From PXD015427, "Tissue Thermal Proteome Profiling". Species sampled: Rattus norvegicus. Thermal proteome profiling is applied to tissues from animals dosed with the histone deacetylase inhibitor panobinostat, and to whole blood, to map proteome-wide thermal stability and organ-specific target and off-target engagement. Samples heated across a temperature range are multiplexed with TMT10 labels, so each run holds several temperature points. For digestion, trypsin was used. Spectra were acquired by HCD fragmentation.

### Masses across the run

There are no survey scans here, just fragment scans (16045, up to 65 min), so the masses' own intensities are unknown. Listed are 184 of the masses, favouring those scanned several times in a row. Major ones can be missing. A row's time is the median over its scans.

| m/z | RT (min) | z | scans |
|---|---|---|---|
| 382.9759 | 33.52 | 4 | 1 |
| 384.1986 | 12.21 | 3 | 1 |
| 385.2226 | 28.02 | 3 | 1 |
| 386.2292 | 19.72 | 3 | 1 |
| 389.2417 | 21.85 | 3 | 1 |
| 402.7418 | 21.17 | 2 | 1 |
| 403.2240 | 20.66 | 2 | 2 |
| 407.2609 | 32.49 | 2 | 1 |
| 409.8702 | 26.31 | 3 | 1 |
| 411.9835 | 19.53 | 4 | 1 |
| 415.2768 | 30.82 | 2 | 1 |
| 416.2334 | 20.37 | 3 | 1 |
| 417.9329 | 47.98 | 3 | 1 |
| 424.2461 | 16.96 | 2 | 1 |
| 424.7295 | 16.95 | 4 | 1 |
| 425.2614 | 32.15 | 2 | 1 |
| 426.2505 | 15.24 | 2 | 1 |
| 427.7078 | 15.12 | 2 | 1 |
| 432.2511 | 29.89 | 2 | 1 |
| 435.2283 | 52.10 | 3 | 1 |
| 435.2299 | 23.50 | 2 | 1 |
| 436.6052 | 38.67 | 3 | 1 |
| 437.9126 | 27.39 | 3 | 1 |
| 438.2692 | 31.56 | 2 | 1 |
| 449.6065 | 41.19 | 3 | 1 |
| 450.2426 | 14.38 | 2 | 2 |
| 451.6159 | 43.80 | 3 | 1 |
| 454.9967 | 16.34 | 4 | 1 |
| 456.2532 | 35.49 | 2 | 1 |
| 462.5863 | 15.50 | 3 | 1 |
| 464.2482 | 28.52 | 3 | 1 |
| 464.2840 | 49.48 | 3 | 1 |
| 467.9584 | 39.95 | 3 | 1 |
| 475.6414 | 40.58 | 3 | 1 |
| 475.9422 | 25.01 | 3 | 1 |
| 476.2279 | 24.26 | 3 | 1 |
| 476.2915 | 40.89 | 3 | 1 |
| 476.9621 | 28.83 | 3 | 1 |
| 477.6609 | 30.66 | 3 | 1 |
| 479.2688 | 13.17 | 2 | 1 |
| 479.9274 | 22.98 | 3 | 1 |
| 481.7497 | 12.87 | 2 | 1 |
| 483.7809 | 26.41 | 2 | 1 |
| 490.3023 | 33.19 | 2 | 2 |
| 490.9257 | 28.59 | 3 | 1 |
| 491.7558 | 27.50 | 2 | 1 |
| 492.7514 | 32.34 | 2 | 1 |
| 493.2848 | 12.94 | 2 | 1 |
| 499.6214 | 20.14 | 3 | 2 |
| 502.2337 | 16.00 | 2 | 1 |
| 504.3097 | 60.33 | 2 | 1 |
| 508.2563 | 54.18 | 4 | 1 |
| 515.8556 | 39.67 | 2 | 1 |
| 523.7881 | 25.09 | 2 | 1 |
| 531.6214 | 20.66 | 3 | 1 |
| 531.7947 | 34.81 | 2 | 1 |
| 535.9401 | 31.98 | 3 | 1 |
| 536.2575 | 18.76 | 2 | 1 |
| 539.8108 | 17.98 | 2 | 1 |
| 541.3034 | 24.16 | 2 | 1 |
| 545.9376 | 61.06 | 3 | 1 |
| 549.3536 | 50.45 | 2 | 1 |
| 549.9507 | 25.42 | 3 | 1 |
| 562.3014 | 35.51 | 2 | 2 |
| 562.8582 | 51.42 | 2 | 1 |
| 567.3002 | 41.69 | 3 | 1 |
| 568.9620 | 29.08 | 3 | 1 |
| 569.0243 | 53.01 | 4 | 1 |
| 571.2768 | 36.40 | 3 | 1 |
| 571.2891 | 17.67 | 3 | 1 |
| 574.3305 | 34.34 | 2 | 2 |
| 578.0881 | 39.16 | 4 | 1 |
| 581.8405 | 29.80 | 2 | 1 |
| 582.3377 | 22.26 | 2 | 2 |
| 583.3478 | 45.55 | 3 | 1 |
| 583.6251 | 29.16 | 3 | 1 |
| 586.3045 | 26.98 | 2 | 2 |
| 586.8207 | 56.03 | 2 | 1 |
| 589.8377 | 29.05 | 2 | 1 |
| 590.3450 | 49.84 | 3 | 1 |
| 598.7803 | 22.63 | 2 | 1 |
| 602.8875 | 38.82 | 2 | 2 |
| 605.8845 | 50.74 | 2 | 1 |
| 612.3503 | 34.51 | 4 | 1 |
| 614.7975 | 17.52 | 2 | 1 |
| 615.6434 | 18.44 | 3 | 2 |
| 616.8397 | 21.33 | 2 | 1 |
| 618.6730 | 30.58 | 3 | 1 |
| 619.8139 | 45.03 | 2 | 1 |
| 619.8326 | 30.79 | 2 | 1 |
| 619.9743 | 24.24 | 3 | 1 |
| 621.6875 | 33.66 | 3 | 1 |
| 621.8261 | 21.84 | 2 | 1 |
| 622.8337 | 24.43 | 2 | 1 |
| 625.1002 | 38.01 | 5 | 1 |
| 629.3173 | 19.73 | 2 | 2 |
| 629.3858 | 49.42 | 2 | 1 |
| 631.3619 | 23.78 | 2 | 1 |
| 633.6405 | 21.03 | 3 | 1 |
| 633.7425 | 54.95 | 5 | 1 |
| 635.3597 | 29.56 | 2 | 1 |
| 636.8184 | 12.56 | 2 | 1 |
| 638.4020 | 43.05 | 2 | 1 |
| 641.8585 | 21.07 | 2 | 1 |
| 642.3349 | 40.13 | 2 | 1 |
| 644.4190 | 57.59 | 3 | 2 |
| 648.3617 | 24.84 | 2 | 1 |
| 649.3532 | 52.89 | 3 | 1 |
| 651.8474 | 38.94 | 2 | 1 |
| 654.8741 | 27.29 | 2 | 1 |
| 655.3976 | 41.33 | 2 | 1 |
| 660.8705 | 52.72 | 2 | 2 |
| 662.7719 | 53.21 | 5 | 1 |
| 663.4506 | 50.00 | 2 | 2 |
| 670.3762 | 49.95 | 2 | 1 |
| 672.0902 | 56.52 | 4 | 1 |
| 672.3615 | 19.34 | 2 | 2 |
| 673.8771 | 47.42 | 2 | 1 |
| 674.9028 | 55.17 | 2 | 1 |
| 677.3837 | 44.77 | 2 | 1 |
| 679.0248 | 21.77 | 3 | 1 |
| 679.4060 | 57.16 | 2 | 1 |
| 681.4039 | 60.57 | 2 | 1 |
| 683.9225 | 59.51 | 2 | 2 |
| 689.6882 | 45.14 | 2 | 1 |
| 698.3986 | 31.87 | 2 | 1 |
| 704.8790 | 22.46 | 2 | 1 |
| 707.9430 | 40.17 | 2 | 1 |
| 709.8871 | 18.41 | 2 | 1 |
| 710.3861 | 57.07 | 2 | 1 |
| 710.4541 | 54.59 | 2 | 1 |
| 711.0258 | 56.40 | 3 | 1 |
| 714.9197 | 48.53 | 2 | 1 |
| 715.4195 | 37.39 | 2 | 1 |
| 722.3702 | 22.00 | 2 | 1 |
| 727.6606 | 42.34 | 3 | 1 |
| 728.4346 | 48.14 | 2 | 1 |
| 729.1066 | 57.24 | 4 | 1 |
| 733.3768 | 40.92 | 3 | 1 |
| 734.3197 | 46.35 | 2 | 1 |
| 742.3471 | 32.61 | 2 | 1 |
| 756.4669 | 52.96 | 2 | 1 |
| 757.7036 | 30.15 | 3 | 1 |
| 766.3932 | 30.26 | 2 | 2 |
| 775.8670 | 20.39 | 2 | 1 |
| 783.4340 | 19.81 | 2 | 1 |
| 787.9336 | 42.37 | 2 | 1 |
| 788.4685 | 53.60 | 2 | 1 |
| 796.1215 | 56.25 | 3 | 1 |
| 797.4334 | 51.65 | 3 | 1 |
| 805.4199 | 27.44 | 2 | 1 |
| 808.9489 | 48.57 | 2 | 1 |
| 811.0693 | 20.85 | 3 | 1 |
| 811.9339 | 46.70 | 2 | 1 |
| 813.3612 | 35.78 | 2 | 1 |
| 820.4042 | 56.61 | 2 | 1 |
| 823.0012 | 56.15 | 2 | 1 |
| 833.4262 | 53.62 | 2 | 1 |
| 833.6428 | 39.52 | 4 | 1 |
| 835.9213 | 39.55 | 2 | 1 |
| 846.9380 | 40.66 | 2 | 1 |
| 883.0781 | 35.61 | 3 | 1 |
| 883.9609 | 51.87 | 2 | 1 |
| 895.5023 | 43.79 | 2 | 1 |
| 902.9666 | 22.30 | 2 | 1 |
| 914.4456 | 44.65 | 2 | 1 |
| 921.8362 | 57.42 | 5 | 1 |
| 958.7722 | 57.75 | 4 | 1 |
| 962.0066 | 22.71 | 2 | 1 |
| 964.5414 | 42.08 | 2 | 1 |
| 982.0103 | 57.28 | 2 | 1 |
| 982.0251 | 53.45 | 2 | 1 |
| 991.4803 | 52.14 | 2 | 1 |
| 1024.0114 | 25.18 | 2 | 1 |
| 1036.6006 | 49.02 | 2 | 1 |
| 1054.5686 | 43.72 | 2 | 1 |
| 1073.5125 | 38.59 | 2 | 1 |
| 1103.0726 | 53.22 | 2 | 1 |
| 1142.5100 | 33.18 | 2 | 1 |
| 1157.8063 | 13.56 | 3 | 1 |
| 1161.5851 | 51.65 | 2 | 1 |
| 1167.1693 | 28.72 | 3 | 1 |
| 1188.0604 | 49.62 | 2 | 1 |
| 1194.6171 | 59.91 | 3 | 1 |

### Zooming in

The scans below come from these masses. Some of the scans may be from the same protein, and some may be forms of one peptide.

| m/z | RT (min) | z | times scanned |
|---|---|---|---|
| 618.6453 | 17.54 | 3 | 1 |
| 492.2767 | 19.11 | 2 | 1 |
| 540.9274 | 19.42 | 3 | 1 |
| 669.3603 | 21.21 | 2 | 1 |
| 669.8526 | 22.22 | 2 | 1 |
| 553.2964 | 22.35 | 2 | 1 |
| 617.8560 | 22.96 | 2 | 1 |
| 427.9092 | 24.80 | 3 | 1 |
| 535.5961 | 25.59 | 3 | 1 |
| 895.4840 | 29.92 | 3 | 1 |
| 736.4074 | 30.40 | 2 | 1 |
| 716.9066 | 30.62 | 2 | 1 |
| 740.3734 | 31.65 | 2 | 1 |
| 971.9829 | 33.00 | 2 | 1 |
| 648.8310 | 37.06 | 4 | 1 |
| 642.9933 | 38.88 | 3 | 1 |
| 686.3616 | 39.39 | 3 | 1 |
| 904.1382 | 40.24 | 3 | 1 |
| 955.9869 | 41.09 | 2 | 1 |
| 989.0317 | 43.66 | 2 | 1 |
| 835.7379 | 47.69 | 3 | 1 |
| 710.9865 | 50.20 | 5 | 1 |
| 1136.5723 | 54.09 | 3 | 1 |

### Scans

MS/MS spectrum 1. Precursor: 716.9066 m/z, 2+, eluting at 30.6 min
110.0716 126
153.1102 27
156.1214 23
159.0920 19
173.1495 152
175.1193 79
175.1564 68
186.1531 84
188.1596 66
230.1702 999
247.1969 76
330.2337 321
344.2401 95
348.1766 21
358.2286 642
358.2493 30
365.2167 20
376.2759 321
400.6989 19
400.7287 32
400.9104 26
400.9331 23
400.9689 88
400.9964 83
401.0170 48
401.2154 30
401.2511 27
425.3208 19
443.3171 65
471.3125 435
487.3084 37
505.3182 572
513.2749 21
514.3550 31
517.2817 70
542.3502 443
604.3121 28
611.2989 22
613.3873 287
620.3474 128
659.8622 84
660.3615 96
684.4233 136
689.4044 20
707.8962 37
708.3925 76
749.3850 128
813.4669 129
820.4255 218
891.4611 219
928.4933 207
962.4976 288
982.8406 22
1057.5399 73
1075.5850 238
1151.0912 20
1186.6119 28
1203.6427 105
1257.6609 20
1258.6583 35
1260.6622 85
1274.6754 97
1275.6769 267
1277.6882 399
Shortlist:
1. [+229.1629]-QLAAAEDEK[+229.1629], 99%
Annotated peaks: {"376.28": "y1", "505.32": "y2", "620.35": "y3", "749.39": "y4", "820.43": "y5", "891.46": "y6", "962.50": "y7", "1075.59": "y8", "358.23": "b1", "471.31": "b2", "542.35": "b3", "613.39": "b4", "684.42": "b5", "813.47": "b6", "928.49": "b7", "1057.54": "b8", "487.31": "y2-18", "330.23": "a1", "443.32": "a2", "514.36": "a3", "707.90": "precursor-18^2", "708.39": "precursor-17^2", "230.17": "tag ion"}

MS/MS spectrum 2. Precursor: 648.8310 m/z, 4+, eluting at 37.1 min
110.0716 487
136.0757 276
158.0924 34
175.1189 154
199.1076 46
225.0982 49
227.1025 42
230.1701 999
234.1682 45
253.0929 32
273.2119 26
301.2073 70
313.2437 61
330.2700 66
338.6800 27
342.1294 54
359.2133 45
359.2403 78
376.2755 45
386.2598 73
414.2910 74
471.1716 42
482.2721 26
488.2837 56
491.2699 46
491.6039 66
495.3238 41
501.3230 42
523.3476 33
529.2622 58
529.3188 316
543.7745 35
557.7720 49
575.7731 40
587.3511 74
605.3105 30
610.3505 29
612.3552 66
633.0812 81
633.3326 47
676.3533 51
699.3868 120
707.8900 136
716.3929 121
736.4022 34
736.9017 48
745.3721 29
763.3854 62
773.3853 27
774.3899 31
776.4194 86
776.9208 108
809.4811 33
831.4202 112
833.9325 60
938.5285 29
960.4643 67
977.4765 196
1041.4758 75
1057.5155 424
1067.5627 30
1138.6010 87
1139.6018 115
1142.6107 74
Shortlist:
1. [+229.1629]-ALDM[+15.9949]SYDHK[+229.1629]PEDEVELAR, 99%
Annotated peaks: {"175.12": "y1", "359.24": "y3", "488.28": "y4", "587.35": "y5", "716.39": "y6", "831.42": "y7", "960.46": "y8", "1057.52": "y9", "529.26": "y9^2", "707.89": "y10^2", "776.42": "y11^2", "833.93": "y12^2", "301.21": "b1", "414.29": "b2", "529.32": "b3", "676.35": "b4", "763.39": "b5", "1041.48": "b7", "158.09": "y1-17", "612.36": "b4-64", "699.39": "b5-64", "977.48": "b7-64", "273.21": "a1", "501.32": "a3", "199.11": "int(PE-28)", "225.10": "int(DH-28)", "227.10": "int(PE)", "253.09": "int(DH)", "342.13": "int(PED)", "471.17": "int(PEDE)", "495.32": "int(HK[+229.1629])", "610.35": "int(DHK[+229.1629])", "110.07": "immonium H", "136.08": "immonium Y", "230.17": "tag ion", "776.92": "y11^2 13C"}

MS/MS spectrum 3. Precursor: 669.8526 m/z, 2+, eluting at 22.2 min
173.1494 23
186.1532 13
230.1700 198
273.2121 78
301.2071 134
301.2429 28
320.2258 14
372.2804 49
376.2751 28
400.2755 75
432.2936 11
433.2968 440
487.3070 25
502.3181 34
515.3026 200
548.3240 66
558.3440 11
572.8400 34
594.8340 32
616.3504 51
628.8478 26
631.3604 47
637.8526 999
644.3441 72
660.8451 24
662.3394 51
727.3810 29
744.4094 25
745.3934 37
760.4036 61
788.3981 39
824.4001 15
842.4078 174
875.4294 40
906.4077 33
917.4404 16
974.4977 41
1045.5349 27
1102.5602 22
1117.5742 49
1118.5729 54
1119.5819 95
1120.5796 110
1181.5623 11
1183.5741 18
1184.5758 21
Shortlist:
1. [+229.1629]-AVDEM[+15.9949]N[+0.9840]GK[+229.1629], 99%
Annotated peaks: {"376.28": "y1", "433.30": "y2", "548.32": "y3", "824.40": "y5", "301.21": "b1", "400.28": "b2", "515.30": "b3", "644.34": "b4", "906.41": "b6", "631.36": "y4-64", "760.40": "y5-64", "875.43": "y6-64", "974.50": "y7-64", "727.38": "b5-64", "842.41": "b6-64", "273.21": "a1", "372.28": "a2", "487.31": "a3", "616.35": "a4", "637.85": "precursor-64^2", "660.85": "precursor-18^2", "230.17": "tag ion"}

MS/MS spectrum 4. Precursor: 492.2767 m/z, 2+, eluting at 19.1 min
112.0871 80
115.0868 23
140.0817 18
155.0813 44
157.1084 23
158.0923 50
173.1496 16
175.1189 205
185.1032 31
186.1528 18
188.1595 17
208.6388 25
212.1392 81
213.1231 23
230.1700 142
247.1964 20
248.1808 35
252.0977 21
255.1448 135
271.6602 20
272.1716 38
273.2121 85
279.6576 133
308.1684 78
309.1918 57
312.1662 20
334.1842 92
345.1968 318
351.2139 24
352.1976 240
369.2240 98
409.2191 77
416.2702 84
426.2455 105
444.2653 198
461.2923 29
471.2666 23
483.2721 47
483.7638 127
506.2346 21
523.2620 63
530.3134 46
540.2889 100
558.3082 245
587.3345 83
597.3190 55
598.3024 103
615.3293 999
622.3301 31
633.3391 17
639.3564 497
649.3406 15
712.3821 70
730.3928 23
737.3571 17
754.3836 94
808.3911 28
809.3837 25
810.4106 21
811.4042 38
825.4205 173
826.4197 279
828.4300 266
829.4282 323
Shortlist:
1. [+229.1629]-DVNGPPR, 99%
Annotated peaks: {"175.12": "y1", "272.17": "y2", "369.22": "y3", "426.25": "y4", "540.29": "y5", "639.36": "y6", "345.20": "b1", "444.27": "b2", "558.31": "b3", "615.33": "b4", "712.38": "b5", "157.11": "y1-18", "158.09": "y1-17", "255.14": "y2-17", "351.21": "y3-18", "352.20": "y3-17", "409.22": "y4-17", "523.26": "y5-17", "622.33": "y6-17", "597.32": "b4-18", "598.30": "b4-17", "416.27": "a2", "530.31": "a3", "587.33": "a4", "483.27": "precursor-18^2", "483.76": "precursor-17^2", "155.08": "int(GP)", "112.09": "immonium R-17", "230.17": "tag ion"}

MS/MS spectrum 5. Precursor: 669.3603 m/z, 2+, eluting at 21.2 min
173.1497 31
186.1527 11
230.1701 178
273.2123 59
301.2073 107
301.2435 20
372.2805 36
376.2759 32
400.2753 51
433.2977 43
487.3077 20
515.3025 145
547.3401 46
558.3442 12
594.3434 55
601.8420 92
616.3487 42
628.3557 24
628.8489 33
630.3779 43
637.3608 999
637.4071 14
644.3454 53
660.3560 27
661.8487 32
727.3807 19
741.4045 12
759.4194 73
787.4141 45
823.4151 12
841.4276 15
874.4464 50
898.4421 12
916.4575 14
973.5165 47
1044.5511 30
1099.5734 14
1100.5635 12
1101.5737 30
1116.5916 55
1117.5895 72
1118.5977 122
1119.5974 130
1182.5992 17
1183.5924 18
Compared with scan 3, the neutral mass is about 0.98 Da lighter. The peaks in common include that scan's b1, b2, b3, b4, y1 and y2. Shifted by that mass: scan 3's y3 to 547.34, y5 to 823.42.
Shortlist:
1. [+229.1629]-AVDEM[+15.9949]NGK[+229.1629], 99%
Annotated peaks: {"376.28": "y1", "433.30": "y2", "547.34": "y3", "823.42": "y5", "301.21": "b1", "400.28": "b2", "515.30": "b3", "644.35": "b4", "630.38": "y4-64", "759.42": "y5-64", "874.45": "y6-64", "973.52": "y7-64", "727.38": "b5-64", "841.43": "b6-64", "898.44": "b7-64", "273.21": "a1", "372.28": "a2", "487.31": "a3", "616.35": "a4", "637.36": "precursor-64^2", "660.36": "precursor-18^2", "230.17": "tag ion"}

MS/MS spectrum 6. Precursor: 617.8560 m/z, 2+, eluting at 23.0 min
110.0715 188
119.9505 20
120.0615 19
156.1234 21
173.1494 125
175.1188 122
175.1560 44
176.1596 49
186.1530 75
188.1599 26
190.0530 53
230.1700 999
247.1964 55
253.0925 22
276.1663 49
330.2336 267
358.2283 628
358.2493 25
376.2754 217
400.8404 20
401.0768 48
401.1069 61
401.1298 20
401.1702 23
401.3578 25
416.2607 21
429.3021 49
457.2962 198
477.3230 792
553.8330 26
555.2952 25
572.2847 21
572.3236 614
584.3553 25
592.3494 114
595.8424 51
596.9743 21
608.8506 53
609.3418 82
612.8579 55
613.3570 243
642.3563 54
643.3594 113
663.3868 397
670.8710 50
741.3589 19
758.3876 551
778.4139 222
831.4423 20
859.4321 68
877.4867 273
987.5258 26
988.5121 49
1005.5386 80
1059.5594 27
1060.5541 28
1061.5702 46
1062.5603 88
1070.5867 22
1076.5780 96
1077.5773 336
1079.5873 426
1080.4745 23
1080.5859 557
Shortlist:
1. [+229.1629]-QVDADTK[+229.1629], 99%
Annotated peaks: {"376.28": "y1", "477.32": "y2", "592.35": "y3", "663.39": "y4", "778.41": "y5", "877.49": "y6", "358.23": "b1", "457.30": "b2", "572.32": "b3", "643.36": "b4", "758.39": "b5", "859.43": "b6", "555.30": "b3-17", "741.36": "b5-17", "330.23": "a1", "429.30": "a2", "831.44": "a6", "608.85": "precursor-18^2", "609.34": "precursor-17^2", "230.17": "tag ion"}

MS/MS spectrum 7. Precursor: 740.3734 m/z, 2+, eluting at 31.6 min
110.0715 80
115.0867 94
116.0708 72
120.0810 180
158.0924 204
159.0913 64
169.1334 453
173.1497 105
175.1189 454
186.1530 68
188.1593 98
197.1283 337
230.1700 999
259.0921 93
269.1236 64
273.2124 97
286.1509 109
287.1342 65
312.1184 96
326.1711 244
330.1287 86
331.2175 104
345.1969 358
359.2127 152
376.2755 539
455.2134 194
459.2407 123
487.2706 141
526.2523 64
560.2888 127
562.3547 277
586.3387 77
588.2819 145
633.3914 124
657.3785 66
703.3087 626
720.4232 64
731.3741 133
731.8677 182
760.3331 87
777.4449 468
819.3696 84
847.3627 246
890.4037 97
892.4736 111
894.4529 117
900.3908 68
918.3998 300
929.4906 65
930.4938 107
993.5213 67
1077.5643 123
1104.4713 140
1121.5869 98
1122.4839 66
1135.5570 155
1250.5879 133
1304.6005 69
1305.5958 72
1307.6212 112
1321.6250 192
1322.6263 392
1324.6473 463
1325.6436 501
Shortlist:
1. [+229.1629]-DNEDGSAWK[+229.1629], 90%
Annotated peaks: {"376.28": "y1", "562.35": "y2", "633.39": "y3", "720.42": "y4", "777.44": "y5", "892.47": "y6", "1135.56": "y8", "345.20": "b1", "459.24": "b2", "588.28": "b3", "703.31": "b4", "760.33": "b5", "847.36": "b6", "918.40": "b7", "1104.47": "b8", "900.39": "b7-18", "560.29": "a3", "819.37": "a6", "890.40": "a7", "731.37": "precursor-18^2", "731.87": "precursor-17^2", "159.09": "immonium W", "230.17": "tag ion"}

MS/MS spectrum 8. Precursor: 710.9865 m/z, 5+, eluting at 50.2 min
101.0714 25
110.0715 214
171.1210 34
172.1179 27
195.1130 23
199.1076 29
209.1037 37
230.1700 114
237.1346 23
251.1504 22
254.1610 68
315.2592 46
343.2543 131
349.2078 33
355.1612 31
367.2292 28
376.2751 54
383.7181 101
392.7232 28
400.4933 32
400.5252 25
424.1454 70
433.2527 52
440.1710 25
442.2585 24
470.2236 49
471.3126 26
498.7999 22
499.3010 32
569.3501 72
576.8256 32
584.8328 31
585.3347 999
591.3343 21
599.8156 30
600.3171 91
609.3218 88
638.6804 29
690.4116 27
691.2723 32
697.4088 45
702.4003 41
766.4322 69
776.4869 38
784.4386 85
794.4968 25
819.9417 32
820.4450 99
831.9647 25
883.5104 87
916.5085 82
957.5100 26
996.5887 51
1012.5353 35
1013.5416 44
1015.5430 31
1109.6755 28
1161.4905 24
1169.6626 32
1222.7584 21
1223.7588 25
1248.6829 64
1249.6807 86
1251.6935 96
Shortlist:
1. [+229.1629]-IPEQSVLLLHAC[+57.0215]AHNPTGVDPRPEQWK[+229.1629], 99%
Annotated peaks: {"376.28": "y1", "690.41": "y3", "916.51": "y5", "1169.66": "y7", "585.33": "y7^2", "819.94": "y12^2", "343.25": "b1", "569.35": "b3", "697.41": "b4", "784.44": "b5", "883.51": "b6", "996.59": "b7", "1109.68": "b8", "1222.76": "b9", "576.83": "y7-17^2", "766.43": "b5-18", "315.26": "a1", "199.11": "int(PT)", "209.10": "int(HA)", "251.15": "int(LH)", "254.16": "int(PR)", "355.16": "int(PEQ)", "440.17": "int(HAC[+57.0215]A)", "470.22": "int(PTGVD)", "101.07": "immonium Q", "110.07": "immonium H", "230.17": "tag ion", "1223.76": "b9 13C"}

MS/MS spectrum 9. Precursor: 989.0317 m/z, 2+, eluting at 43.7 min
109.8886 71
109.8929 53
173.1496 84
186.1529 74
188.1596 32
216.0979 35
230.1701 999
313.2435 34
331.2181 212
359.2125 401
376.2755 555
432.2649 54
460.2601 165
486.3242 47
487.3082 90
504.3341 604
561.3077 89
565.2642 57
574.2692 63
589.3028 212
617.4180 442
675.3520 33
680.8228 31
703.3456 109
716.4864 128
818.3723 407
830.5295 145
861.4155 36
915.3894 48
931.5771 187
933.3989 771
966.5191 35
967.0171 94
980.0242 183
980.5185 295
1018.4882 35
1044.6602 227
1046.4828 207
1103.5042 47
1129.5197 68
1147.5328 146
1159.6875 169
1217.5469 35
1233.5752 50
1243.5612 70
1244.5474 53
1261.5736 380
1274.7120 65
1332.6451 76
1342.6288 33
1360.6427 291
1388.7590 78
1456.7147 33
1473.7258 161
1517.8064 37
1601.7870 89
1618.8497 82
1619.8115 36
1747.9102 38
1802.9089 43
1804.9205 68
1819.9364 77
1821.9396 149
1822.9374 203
Shortlist:
1. [+229.1629]-ETENDDLTNVIQK[+229.1629], 99%
Annotated peaks: {"376.28": "y1", "504.33": "y2", "617.42": "y3", "716.49": "y4", "830.53": "y5", "931.58": "y6", "1044.66": "y7", "1159.69": "y8", "1274.71": "y9", "1388.76": "y10", "1517.81": "y11", "1618.85": "y12", "359.21": "b1", "460.26": "b2", "589.30": "b3", "703.35": "b4", "818.37": "b5", "933.40": "b6", "1046.48": "b7", "1147.53": "b8", "1261.57": "b9", "1360.64": "b10", "1473.73": "b11", "1601.79": "b12", "486.32": "y2-18", "487.31": "y2-17", "915.39": "b6-18", "1129.52": "b8-18", "1243.56": "b9-18", "1244.55": "b9-17", "1342.63": "b10-18", "331.22": "a1", "432.26": "a2", "561.31": "a3", "675.35": "a4", "1018.49": "a7", "1233.58": "a9", "1332.65": "a10", "980.02": "precursor-18^2", "980.52": "precursor-17^2", "216.10": "int(TN)", "230.17": "tag ion"}

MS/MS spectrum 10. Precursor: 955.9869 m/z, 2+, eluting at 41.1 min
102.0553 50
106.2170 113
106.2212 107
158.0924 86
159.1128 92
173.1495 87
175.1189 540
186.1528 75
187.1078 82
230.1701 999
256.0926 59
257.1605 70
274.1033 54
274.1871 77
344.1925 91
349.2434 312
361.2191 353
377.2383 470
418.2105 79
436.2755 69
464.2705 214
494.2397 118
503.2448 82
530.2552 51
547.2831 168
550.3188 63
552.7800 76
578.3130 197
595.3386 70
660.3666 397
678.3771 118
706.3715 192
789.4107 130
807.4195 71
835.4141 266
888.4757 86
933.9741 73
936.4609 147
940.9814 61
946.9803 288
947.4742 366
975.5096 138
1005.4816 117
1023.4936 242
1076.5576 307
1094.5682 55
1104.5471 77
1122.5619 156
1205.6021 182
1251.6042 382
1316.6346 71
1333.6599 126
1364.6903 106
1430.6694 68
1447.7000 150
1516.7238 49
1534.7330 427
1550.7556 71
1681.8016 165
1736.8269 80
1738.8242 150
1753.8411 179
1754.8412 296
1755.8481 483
Shortlist:
1. [+229.1629]-FSNQETSVEIGESVR, 99%
Annotated peaks: {"175.12": "y1", "274.19": "y2", "361.22": "y3", "547.28": "y5", "660.37": "y6", "789.41": "y7", "888.48": "y8", "975.51": "y9", "1076.56": "y10", "1205.60": "y11", "1333.66": "y12", "1447.70": "y13", "1534.73": "y14", "377.24": "b1", "464.27": "b2", "578.31": "b3", "706.37": "b4", "835.41": "b5", "936.46": "b6", "1023.49": "b7", "1122.56": "b8", "1251.60": "b9", "1364.69": "b10", "1550.76": "b12", "158.09": "y1-17", "257.16": "y2-17", "344.19": "y3-17", "530.26": "y5-17", "1316.63": "y12-17", "1430.67": "y13-17", "1516.72": "y14-18", "1005.48": "b7-18", "1104.55": "b8-18", "349.24": "a1", "436.28": "a2", "550.32": "a3", "678.38": "a4", "807.42": "a5", "1094.57": "a8", "946.98": "precursor-18^2", "947.47": "precursor-17^2", "159.11": "int(SV-28)", "187.11": "int(SV)", "256.09": "int(GES-18)", "274.10": "int(GES)", "102.06": "immonium E", "230.17": "tag ion"}

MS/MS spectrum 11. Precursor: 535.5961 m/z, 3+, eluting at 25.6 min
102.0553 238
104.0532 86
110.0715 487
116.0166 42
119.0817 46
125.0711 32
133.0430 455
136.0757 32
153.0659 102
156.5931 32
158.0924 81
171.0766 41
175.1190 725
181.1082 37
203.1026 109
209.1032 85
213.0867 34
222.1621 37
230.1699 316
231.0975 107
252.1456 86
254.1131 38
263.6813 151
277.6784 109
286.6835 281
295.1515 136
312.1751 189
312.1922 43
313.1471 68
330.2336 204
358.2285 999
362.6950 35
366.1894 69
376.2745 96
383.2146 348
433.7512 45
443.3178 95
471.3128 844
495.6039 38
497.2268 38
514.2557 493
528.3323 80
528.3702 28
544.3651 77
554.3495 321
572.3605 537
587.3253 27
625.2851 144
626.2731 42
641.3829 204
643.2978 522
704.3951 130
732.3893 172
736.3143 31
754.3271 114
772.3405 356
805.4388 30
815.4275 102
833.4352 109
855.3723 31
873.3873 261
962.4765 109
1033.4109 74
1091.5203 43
Shortlist:
1. [+229.1629]-QLTC[+57.0215]TEEMAHR, 99%
Annotated peaks: {"175.12": "y1", "312.18": "y2", "156.59": "y2^2", "383.21": "y3", "514.26": "y4", "643.30": "y5", "772.34": "y6", "873.39": "y7", "1033.41": "y8", "358.23": "b1", "471.31": "b2", "572.36": "b3", "732.39": "b4", "833.44": "b5", "962.48": "b6", "1091.52": "b7", "158.09": "y1-17", "295.15": "y2-17", "366.19": "y3-17", "497.23": "y4-17", "625.29": "y5-18", "626.27": "y5-17", "313.15": "y5-18^2", "754.33": "y6-18", "855.37": "y7-18", "554.35": "b3-18", "815.43": "b5-18", "330.23": "a1", "443.32": "a2", "544.37": "a3", "704.40": "a4", "805.44": "a5", "181.11": "int(AH-28)", "203.10": "int(TE-28)", "209.10": "int(AH)", "213.09": "int(TE-18)", "231.10": "int(TE)", "102.06": "immonium E", "104.05": "immonium M", "110.07": "immonium H", "133.04": "immonium C(cam)", "230.17": "tag ion"}

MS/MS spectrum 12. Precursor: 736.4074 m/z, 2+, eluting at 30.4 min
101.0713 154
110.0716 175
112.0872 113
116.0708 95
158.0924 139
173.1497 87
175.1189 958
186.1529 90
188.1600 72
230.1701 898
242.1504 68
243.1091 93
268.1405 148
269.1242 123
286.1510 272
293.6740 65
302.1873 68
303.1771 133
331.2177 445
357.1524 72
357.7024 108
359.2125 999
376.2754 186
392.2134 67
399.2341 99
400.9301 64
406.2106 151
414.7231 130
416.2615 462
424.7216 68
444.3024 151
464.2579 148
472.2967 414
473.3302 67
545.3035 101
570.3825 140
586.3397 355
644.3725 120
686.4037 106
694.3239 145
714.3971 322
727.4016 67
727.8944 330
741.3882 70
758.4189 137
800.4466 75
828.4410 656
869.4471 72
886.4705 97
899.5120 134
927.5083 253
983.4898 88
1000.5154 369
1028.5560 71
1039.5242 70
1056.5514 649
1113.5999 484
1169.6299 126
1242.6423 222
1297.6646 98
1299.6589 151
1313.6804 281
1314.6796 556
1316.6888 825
Shortlist:
1. [+229.1629]-EINQNVEIQR, 99%
Annotated peaks: {"175.12": "y1", "303.18": "y2", "416.26": "y3", "545.30": "y4", "644.37": "y5", "758.42": "y6", "886.47": "y7", "1000.52": "y8", "1113.60": "y9", "359.21": "b1", "472.30": "b2", "586.34": "b3", "714.40": "b4", "828.44": "b5", "927.51": "b6", "1056.55": "b7", "1169.63": "b8", "158.09": "y1-17", "286.15": "y2-17", "399.23": "y3-17", "741.39": "y6-17", "869.45": "y7-17", "983.49": "y8-17", "1039.52": "b7-17", "331.22": "a1", "444.30": "a2", "686.40": "a4", "800.45": "a5", "899.51": "a6", "1028.56": "a7", "727.40": "precursor-18^2", "727.89": "precursor-17^2", "242.15": "int(IQ)", "243.11": "int(NQ)", "357.15": "int(NQN)", "101.07": "immonium Q", "112.09": "immonium R-17", "230.17": "tag ion"}

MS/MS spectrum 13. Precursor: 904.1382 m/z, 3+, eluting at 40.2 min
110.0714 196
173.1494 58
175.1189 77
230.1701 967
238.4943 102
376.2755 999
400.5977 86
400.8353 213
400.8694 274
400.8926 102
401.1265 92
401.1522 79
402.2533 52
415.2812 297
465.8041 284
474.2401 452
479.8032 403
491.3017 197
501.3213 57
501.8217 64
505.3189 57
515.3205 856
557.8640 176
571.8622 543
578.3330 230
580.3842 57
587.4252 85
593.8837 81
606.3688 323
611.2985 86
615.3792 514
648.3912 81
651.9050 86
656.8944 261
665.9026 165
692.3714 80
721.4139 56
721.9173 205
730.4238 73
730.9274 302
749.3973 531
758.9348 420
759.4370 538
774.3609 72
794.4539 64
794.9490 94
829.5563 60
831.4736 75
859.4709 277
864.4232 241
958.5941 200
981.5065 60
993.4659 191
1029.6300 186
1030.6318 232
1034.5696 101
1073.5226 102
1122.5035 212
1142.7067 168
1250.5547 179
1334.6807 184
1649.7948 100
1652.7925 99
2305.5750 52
Shortlist:
1. [+229.1629]-K[+229.1629]LEEALSTEGAEEN[+0.9840]GNSDK[+229.1629] picked at isotope +1, 90%
Annotated peaks: {"376.28": "y1", "491.30": "y2", "578.33": "y3", "692.37": "y4", "749.40": "y5", "864.42": "y6", "993.47": "y7", "1122.50": "y8", "1250.55": "y10", "587.43": "b1", "829.56": "b3", "415.28": "b3^2", "958.59": "b4", "479.80": "b4^2", "1029.63": "b5", "515.32": "b5^2", "1142.71": "b6", "571.86": "b6^2", "615.38": "b7^2", "665.90": "b8^2", "730.42": "b9^2", "758.93": "b10^2", "794.45": "b11^2", "606.37": "b7-18^2", "656.89": "b8-18^2", "721.41": "b9-18^2", "721.92": "b9-17^2", "230.17": "tag ion", "730.93": "b9^2 13C", "759.44": "b10^2 13C", "794.95": "b11^2 13C", "1030.63": "b5 13C"}

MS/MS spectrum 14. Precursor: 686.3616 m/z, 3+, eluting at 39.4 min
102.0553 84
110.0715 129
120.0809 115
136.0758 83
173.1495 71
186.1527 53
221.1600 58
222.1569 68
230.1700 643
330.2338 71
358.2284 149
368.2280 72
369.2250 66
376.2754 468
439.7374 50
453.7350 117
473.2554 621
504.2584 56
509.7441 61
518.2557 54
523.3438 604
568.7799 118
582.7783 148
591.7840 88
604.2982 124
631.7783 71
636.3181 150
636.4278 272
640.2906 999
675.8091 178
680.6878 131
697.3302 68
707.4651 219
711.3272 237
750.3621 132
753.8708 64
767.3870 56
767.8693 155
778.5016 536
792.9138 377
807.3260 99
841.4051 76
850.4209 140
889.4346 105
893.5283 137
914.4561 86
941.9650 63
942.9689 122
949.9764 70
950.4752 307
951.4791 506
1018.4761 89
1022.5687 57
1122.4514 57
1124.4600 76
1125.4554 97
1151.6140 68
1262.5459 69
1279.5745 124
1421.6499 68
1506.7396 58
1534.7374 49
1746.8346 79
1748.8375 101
Shortlist:
1. [+229.1629]-QDYNREEDAALFK[+229.1629], 99%
Annotated peaks: {"376.28": "y1", "523.34": "y2", "636.43": "y3", "707.47": "y4", "778.50": "y5", "893.53": "y6", "1022.57": "y7", "1151.61": "y8", "792.91": "y11^2", "850.42": "y12^2", "358.23": "b1", "473.26": "b2", "636.32": "b3", "750.36": "b4", "453.74": "b5^2", "518.26": "b6^2", "582.78": "b7^2", "1279.57": "b8", "640.29": "b8^2", "675.81": "b9^2", "1421.65": "b10", "711.33": "b10^2", "1534.74": "b11", "767.87": "b11^2", "841.41": "b12^2", "889.43": "b5-17", "1018.48": "b6-17", "509.74": "b6-17^2", "1262.55": "b8-17", "631.78": "b8-17^2", "330.23": "a1", "1506.74": "a11", "680.69": "precursor-17^3", "102.06": "immonium E", "120.08": "immonium F", "136.08": "immonium Y", "230.17": "tag ion"}

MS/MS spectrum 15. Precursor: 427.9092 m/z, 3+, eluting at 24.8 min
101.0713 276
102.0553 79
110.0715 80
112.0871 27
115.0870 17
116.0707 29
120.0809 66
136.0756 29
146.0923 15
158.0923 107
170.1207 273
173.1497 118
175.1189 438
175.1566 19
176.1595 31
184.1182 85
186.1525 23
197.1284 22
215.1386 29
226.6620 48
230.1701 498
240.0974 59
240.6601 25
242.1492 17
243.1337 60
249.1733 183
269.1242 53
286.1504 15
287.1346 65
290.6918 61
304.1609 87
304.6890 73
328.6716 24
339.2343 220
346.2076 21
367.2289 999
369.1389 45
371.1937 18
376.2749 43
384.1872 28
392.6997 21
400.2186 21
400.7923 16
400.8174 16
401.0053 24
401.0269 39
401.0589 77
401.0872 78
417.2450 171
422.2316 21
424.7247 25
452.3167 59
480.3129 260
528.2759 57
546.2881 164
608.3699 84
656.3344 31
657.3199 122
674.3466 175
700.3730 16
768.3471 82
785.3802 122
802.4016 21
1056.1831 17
Shortlist:
1. [+229.1629]-HLQQELER, 99%
Annotated peaks: {"175.12": "y1", "304.16": "y2", "417.25": "y3", "546.29": "y4", "674.35": "y5", "802.40": "y6", "367.23": "b1", "184.12": "b1^2", "480.31": "b2", "240.66": "b2^2", "608.37": "b3", "304.69": "b3^2", "158.09": "y1-17", "286.15": "y2-18", "287.13": "y2-17", "400.22": "y3-17", "528.28": "y4-18", "656.33": "y5-18", "657.32": "y5-17", "328.67": "y5-18^2", "785.38": "y6-17", "392.70": "y6-18^2", "424.72": "b5-17^2", "339.23": "a1", "452.32": "a2", "422.23": "precursor-17^3", "215.14": "int(EL-28)", "242.15": "int(LQ)", "243.13": "int(EL)", "371.19": "int(QEL)", "101.07": "immonium Q", "102.06": "immonium E", "110.07": "immonium H", "112.09": "immonium R-17", "230.17": "tag ion"}

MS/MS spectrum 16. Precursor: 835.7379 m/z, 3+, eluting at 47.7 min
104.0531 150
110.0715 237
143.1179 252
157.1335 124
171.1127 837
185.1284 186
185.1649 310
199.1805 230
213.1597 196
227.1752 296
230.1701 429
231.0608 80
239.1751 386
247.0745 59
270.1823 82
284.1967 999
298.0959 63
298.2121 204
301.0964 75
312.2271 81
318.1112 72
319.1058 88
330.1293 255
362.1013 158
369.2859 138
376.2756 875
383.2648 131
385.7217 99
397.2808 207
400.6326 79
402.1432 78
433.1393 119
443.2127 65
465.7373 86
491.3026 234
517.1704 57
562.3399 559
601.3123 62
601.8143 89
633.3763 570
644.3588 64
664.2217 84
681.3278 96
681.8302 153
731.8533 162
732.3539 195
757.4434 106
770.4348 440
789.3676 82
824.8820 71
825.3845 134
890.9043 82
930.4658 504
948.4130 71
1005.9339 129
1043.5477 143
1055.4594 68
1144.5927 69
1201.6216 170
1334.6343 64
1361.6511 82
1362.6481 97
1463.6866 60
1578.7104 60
Shortlist:
1. VAILVDDMADTC[+57.0215]GTIC[+57.0215]HAADK[+229.1629], 99%
Annotated peaks: {"376.28": "y1", "491.30": "y2", "562.34": "y3", "633.38": "y4", "770.43": "y5", "385.72": "y5^2", "930.47": "y6", "465.74": "y6^2", "1043.55": "y7", "1144.59": "y8", "1201.62": "y9", "601.31": "y9^2", "1361.65": "y10", "681.33": "y10^2", "731.85": "y11^2", "789.37": "y12^2", "824.88": "y13^2", "171.11": "b2", "284.20": "b3", "397.28": "b4", "143.12": "a2", "369.29": "a4", "157.13": "int(AI-28)", "185.13": "int(AI)", "185.16": "int(LV-28)", "199.18": "int(IL-28)", "213.16": "int(LV)", "227.18": "int(IL)", "231.06": "int(DD)", "247.07": "int(DM)", "298.10": "int(C[+57.0215]H)", "298.21": "int(AIL)", "301.10": "int(TC[+57.0215]G-18)", "318.11": "int(DMA)", "319.11": "int(TC[+57.0215]G)", "330.13": "int(VDD)", "362.10": "int(DDM)", "433.14": "int(DDMA)", "443.21": "int(LVDD)", "104.05": "immonium M", "110.07": "immonium H", "230.17": "tag ion", "601.81": "y9^2 13C", "681.83": "y10^2 13C", "732.35": "y11^2 13C", "825.38": "y13^2 13C", "1362.65": "y10 13C"}

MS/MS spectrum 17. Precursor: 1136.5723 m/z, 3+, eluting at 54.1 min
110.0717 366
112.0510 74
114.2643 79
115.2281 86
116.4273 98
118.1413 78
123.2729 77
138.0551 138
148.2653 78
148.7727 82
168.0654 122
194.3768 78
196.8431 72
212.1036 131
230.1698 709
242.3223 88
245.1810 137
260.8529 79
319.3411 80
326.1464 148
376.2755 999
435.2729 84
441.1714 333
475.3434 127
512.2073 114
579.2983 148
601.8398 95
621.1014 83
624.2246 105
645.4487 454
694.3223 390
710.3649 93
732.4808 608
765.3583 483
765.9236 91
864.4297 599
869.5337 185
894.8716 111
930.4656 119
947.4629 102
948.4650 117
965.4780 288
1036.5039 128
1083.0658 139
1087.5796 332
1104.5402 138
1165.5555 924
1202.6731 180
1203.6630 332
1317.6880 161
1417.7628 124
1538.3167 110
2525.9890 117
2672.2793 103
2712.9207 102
Shortlist:
1. [+229.1629]-FSDDAVTAEPNNDAEALVN[+0.9840]GFEHSGLVK[+229.1629] picked at isotope +2, 90%
Annotated peaks: {"376.28": "y1", "475.34": "y2", "645.45": "y4", "732.48": "y5", "869.53": "y6", "435.27": "y6^2", "1202.67": "y9", "601.84": "y9^2", "1317.69": "y10", "579.30": "b3", "694.32": "b4", "765.36": "b5", "864.43": "b6", "965.48": "b7", "1036.50": "b8", "1165.56": "b9", "947.46": "b7-18", "212.10": "int(PN)", "326.15": "int(PNN)", "441.17": "int(PNND)", "512.21": "int(PNNDA)", "110.07": "immonium H", "230.17": "tag ion", "948.47": "b7-18 13C"}

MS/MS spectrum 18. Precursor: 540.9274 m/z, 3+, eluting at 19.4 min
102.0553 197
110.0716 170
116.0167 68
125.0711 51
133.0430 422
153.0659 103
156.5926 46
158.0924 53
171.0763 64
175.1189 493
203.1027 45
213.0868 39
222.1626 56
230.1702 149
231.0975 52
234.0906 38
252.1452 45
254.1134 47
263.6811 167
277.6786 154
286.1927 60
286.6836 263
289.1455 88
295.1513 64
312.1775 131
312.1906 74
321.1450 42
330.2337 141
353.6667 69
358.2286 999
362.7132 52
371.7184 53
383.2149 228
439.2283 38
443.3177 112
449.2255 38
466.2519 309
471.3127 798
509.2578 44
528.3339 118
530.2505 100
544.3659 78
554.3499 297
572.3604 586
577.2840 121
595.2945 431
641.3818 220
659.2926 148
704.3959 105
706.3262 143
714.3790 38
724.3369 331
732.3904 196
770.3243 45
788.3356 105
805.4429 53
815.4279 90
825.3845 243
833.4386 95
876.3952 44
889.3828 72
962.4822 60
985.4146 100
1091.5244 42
Relative to scan 11, this peptide measures about 15.99 Da heavier. Recurring here: scan 11's b4, b5, b6, b7, y1, y2, y2^2 and y3. Shifted by that mass: that scan's y4 to 530.25, y5 to 659.29, y6 to 788.34, y7 to 889.38.
Shortlist:
1. [+229.1629]-QLTC[+57.0215]TEEM[+15.9949]AHR, 99%
Annotated peaks: {"175.12": "y1", "312.18": "y2", "156.59": "y2^2", "383.21": "y3", "530.25": "y4", "659.29": "y5", "788.34": "y6", "889.38": "y7", "358.23": "b1", "471.31": "b2", "572.36": "b3", "732.39": "b4", "833.44": "b5", "962.48": "b6", "1091.52": "b7", "158.09": "y1-17", "295.15": "y2-17", "466.25": "y4-64", "595.29": "y5-64", "321.15": "y5-18^2", "724.34": "y6-64", "770.32": "y6-18", "825.38": "y7-64", "985.41": "y8-64", "554.35": "b3-18", "714.38": "b4-18", "815.43": "b5-18", "330.23": "a1", "443.32": "a2", "544.37": "a3", "704.40": "a4", "805.44": "a5", "203.10": "int(TE-28)", "213.09": "int(TE-18)", "231.10": "int(TE)", "102.06": "immonium E", "110.07": "immonium H", "133.04": "immonium C(cam)", "230.17": "tag ion"}

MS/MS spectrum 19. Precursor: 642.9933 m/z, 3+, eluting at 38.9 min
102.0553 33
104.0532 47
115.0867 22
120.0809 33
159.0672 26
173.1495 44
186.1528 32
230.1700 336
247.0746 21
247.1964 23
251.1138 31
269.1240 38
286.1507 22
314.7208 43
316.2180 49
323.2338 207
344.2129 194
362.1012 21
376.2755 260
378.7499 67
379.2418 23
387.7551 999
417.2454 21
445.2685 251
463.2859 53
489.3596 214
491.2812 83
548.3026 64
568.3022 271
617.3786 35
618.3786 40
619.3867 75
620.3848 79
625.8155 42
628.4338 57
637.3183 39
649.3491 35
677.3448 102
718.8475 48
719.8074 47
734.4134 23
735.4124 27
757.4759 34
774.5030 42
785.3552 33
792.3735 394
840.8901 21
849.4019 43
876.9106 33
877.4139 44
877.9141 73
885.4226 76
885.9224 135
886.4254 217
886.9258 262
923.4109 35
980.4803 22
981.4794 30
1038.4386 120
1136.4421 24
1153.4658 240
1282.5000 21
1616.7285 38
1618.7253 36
Shortlist:
1. [+229.1629]-NFGEDMDDERLK[+229.1629], 99%
Annotated peaks: {"376.28": "y1", "489.36": "y2", "323.23": "y3^2", "774.50": "y4", "387.76": "y4^2", "445.27": "y5^2", "568.30": "y7^2", "625.82": "y8^2", "718.85": "y10^2", "344.21": "b1", "491.28": "b2", "548.30": "b3", "677.34": "b4", "792.37": "b5", "923.41": "b6", "1038.44": "b7", "1153.47": "b8", "1282.50": "b9", "719.81": "b10^2", "628.43": "y3-17", "314.72": "y3-17^2", "757.48": "y4-17", "378.75": "y4-18^2", "379.24": "y4-17^2", "1136.44": "b8-17", "316.22": "a1", "463.29": "a2", "649.35": "a4", "637.32": "precursor-17^3", "247.07": "int(DM)", "286.15": "int(ER)", "362.10": "int(DMD)", "102.06": "immonium E", "104.05": "immonium M", "120.08": "immonium F", "230.17": "tag ion"}

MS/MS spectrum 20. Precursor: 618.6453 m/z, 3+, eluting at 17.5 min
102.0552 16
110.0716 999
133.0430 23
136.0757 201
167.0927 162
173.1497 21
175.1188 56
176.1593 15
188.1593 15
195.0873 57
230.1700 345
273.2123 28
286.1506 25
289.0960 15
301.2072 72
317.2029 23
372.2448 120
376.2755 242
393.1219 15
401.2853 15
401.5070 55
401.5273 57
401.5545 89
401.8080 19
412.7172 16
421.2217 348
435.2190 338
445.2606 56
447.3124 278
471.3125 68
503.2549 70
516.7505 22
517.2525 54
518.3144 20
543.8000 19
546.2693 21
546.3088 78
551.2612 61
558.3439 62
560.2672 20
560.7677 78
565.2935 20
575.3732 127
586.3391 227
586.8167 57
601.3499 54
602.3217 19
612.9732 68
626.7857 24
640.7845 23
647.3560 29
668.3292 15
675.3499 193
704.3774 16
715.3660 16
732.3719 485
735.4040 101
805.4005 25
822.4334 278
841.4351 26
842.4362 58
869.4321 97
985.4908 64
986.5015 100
Shortlist:
1. [+229.1629]-SQTEGHYSC[+57.0215]QAK[+229.1629], 99%
Annotated peaks: {"376.28": "y1", "447.31": "y2", "575.37": "y3", "735.40": "y4", "822.43": "y5", "985.49": "y6", "317.20": "b1", "445.26": "b2", "546.31": "b3", "675.35": "b4", "732.37": "b5", "869.43": "b6", "435.22": "b6^2", "516.75": "b7^2", "560.27": "b8^2", "558.34": "y3-17", "805.40": "y5-17", "551.26": "b8-18^2", "518.31": "a3", "647.36": "a4", "704.38": "a5", "841.44": "a6", "612.97": "precursor-17^3", "167.09": "int(GH-28)", "195.09": "int(GH)", "289.10": "int(C[+57.0215]Q)", "102.06": "immonium E", "110.07": "immonium H", "133.04": "immonium C(cam)", "136.08": "immonium Y", "230.17": "tag ion"}

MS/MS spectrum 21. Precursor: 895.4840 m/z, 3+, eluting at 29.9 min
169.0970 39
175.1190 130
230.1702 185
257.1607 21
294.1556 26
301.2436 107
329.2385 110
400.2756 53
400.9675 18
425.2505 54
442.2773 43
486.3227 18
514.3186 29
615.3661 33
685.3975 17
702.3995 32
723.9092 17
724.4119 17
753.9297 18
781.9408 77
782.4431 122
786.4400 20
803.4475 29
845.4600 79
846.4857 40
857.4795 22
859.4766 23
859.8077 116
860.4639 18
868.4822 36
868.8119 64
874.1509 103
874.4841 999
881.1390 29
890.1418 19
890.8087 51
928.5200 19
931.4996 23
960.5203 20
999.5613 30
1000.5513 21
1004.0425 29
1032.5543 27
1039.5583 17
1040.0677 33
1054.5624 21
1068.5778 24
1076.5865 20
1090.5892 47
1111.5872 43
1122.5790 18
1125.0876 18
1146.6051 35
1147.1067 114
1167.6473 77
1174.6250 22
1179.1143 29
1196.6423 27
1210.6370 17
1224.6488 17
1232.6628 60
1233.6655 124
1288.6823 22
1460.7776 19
Shortlist:
1. [+229.1629]-VANTSTQTM[+15.9949]GPR[+28.0313]PAAAATAATPAVR, 80%
2. [+229.1629]-VANTSTQTMGP[+15.9949]R[+28.0313]PAAAATAATPAVR, 5%
3. something unlisted, 15%
The doubt is over which residue is modified.
Annotated peaks, taking the likeliest candidate: {"175.12": "y1", "442.28": "y4", "685.40": "y7", "786.44": "y8", "857.48": "y9", "928.52": "y10", "999.56": "y11", "1167.65": "y13", "329.24": "b1", "400.28": "b2", "514.32": "b3", "615.37": "b4", "702.40": "b5", "803.45": "b6", "931.50": "b7", "1032.55": "b8", "257.16": "y2-17", "425.25": "y4-17", "301.24": "a1", "486.32": "a3", "874.15": "precursor-64^3", "230.17": "tag ion"}

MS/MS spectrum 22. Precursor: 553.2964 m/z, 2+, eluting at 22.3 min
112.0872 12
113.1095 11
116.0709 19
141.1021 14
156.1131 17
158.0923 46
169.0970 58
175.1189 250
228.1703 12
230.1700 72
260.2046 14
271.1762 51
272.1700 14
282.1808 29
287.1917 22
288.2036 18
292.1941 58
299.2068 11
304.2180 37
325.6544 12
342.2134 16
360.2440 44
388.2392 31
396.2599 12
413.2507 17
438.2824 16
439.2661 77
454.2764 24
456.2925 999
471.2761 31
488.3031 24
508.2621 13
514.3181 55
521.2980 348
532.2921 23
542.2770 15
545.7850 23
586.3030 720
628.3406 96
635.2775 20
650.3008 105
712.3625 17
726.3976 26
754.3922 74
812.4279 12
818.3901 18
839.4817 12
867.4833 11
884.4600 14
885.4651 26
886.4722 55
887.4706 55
Shortlist:
1. [+229.1629]-GTM[+15.9949]DPALR, 99%
Annotated peaks: {"175.12": "y1", "288.20": "y2", "456.29": "y4", "287.19": "b1", "388.24": "b2", "650.30": "b4", "818.39": "b6", "158.09": "y1-17", "271.18": "y2-17", "342.21": "y3-17", "438.28": "y4-18", "439.27": "y4-17", "471.28": "b3-64", "586.30": "b4-64", "754.39": "b6-64", "360.24": "a2", "521.30": "precursor-64^2", "141.10": "int(PA-28)", "169.10": "int(PA)", "282.18": "int(PAL)", "112.09": "immonium R-17", "230.17": "tag ion"}

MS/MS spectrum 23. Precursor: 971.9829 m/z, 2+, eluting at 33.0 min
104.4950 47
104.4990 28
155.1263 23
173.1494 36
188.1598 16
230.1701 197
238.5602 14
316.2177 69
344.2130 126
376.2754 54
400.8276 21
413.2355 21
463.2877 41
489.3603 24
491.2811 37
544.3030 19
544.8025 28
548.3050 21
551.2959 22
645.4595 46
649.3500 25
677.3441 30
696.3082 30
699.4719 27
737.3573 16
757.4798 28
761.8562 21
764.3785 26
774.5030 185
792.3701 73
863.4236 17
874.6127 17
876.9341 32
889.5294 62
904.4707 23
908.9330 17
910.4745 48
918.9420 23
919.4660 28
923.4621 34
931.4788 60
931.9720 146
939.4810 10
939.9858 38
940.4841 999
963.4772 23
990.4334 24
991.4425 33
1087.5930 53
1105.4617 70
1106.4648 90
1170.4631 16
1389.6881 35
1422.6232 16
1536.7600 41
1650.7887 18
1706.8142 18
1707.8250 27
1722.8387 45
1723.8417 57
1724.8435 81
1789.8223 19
Against scan 19, this peptide measures about 15.99 Da heavier. Shared peaks include that scan's b1, b2, b3, b4, b5, y1, y2 and y4.
Shortlist:
1. [+229.1629]-NFGEDM[+15.9949]DDERLK[+229.1629], 99%
Annotated peaks: {"376.28": "y1", "489.36": "y2", "645.46": "y3", "774.50": "y4", "889.53": "y5", "344.21": "b1", "491.28": "b2", "548.31": "b3", "677.34": "b4", "792.37": "b5", "757.48": "y4-17", "1087.59": "y7-64", "990.43": "b7-64", "1105.46": "b8-64", "316.22": "a1", "463.29": "a2", "649.35": "a4", "764.38": "a5", "939.99": "precursor-64^2", "963.48": "precursor-17^2", "230.17": "tag ion", "1106.46": "b8-64 13C"}

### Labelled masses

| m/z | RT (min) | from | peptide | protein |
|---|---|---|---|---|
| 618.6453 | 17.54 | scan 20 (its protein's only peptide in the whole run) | [+229.1629]-SQTEGHYSC[+57.0215]QAK[+229.1629] | P2ry14 (rests on one peptide) |
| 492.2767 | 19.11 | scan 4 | [+229.1629]-DVNGPPR | Nherf2 |
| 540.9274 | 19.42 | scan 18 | [+229.1629]-QLTC[+57.0215]TEEM[+15.9949]AHR | Nherf2 |
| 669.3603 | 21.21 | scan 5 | [+229.1629]-AVDEM[+15.9949]NGK[+229.1629] | Pabpc1 |
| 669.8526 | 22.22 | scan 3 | [+229.1629]-AVDEM[+15.9949]N[+0.9840]GK[+229.1629] | Pabpc1 |
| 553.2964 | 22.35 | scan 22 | [+229.1629]-GTM[+15.9949]DPALR | Ipo7 |
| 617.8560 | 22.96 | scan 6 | [+229.1629]-QVDADTK[+229.1629] | Smarcc2 |
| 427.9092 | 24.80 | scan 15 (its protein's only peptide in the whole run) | [+229.1629]-HLQQELER | Agbl4 (rests on one peptide) |
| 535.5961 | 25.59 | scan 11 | [+229.1629]-QLTC[+57.0215]TEEMAHR | Nherf2 |
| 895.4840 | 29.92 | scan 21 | [+229.1629]-VANTSTQTM[+15.9949]GPR[+28.0313]PAAAATAATPAVR (site uncertain) | Pabpc1 |
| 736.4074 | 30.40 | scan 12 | [+229.1629]-EINQNVEIQR | Bicd2 |
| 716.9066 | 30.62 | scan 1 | [+229.1629]-QLAAAEDEK[+229.1629] | Bicd2 |
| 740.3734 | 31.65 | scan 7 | [+229.1629]-DNEDGSAWK[+229.1629] | Nherf2 |
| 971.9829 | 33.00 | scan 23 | [+229.1629]-NFGEDM[+15.9949]DDERLK[+229.1629] | Pabpc1 |
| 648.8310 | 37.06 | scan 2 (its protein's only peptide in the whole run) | [+229.1629]-ALDM[+15.9949]SYDHK[+229.1629]PEDEVELAR | Ppm1g (rests on one peptide) |
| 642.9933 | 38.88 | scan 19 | [+229.1629]-NFGEDMDDERLK[+229.1629] | Pabpc1 |
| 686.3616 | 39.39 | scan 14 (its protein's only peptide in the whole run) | [+229.1629]-QDYNREEDAALFK[+229.1629] | Irf4 (rests on one peptide) |
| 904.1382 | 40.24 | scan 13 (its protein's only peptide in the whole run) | [+229.1629]-K[+229.1629]LEEALSTEGAEEN[+0.9840]GNSDK[+229.1629] picked at isotope +1 | Ppm1g (rests on one peptide) |
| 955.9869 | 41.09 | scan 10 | [+229.1629]-FSNQETSVEIGESVR | Prps2 |
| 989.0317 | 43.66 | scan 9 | [+229.1629]-ETENDDLTNVIQK[+229.1629] | Ipo7 |
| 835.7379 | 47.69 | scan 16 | VAILVDDMADTC[+57.0215]GTIC[+57.0215]HAADK[+229.1629] | Prps2 (or a close relative) |
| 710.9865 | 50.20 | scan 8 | [+229.1629]-IPEQSVLLLHAC[+57.0215]AHNPTGVDPRPEQWK[+229.1629] | Got2 |
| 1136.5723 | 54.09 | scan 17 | [+229.1629]-FSDDAVTAEPNNDAEALVN[+0.9840]GFEHSGLVK[+229.1629] picked at isotope +2 | Bicd2 |

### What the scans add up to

- Scans 1, 12 and 17: 3 peptides of Bicaudal D homolog 2 (Drosophila) (Bicd2, Q496Z1). These scans cover residues 151-160, 285-312 and 763-771 of its 851 residues.
- Scans 2 and 13: 2 peptides of Protein phosphatase 1G (Ppm1g, F1LNI5). These scans cover residues 356-373 and 518-536 of its 542 residues.
- Scans 3, 5, 19, 21 and 23: 3 peptides of Polyadenylate-binding protein 1 (Pabpc1, Q9EPH8). These scans cover residues 197-208, 247-254 and 482-506 of its 636 residues.
- Scans 4, 7, 11 and 18: 3 peptides of Na(+)/H(+) exchange regulatory cofactor NHE-RF2 (Nherf2, Q920G2). These scans cover residues 100-110, 139-145 and 283-291 of its 337 residues.
- Scans 9 and 22: 2 peptides of Importin 7 (Predicted), isoform CRA_c (Ipo7, A6I801). These scans cover residues 12-19 and 552-564 of its 1038 residues.
- Scans 10 and 16: 2 peptides of Ribose-phosphate pyrophosphokinase 2 (Prps2, P09330). These scans cover residues 35-49 and 215-235 of its 318 residues. 1 of the peptides could also come from a close relative.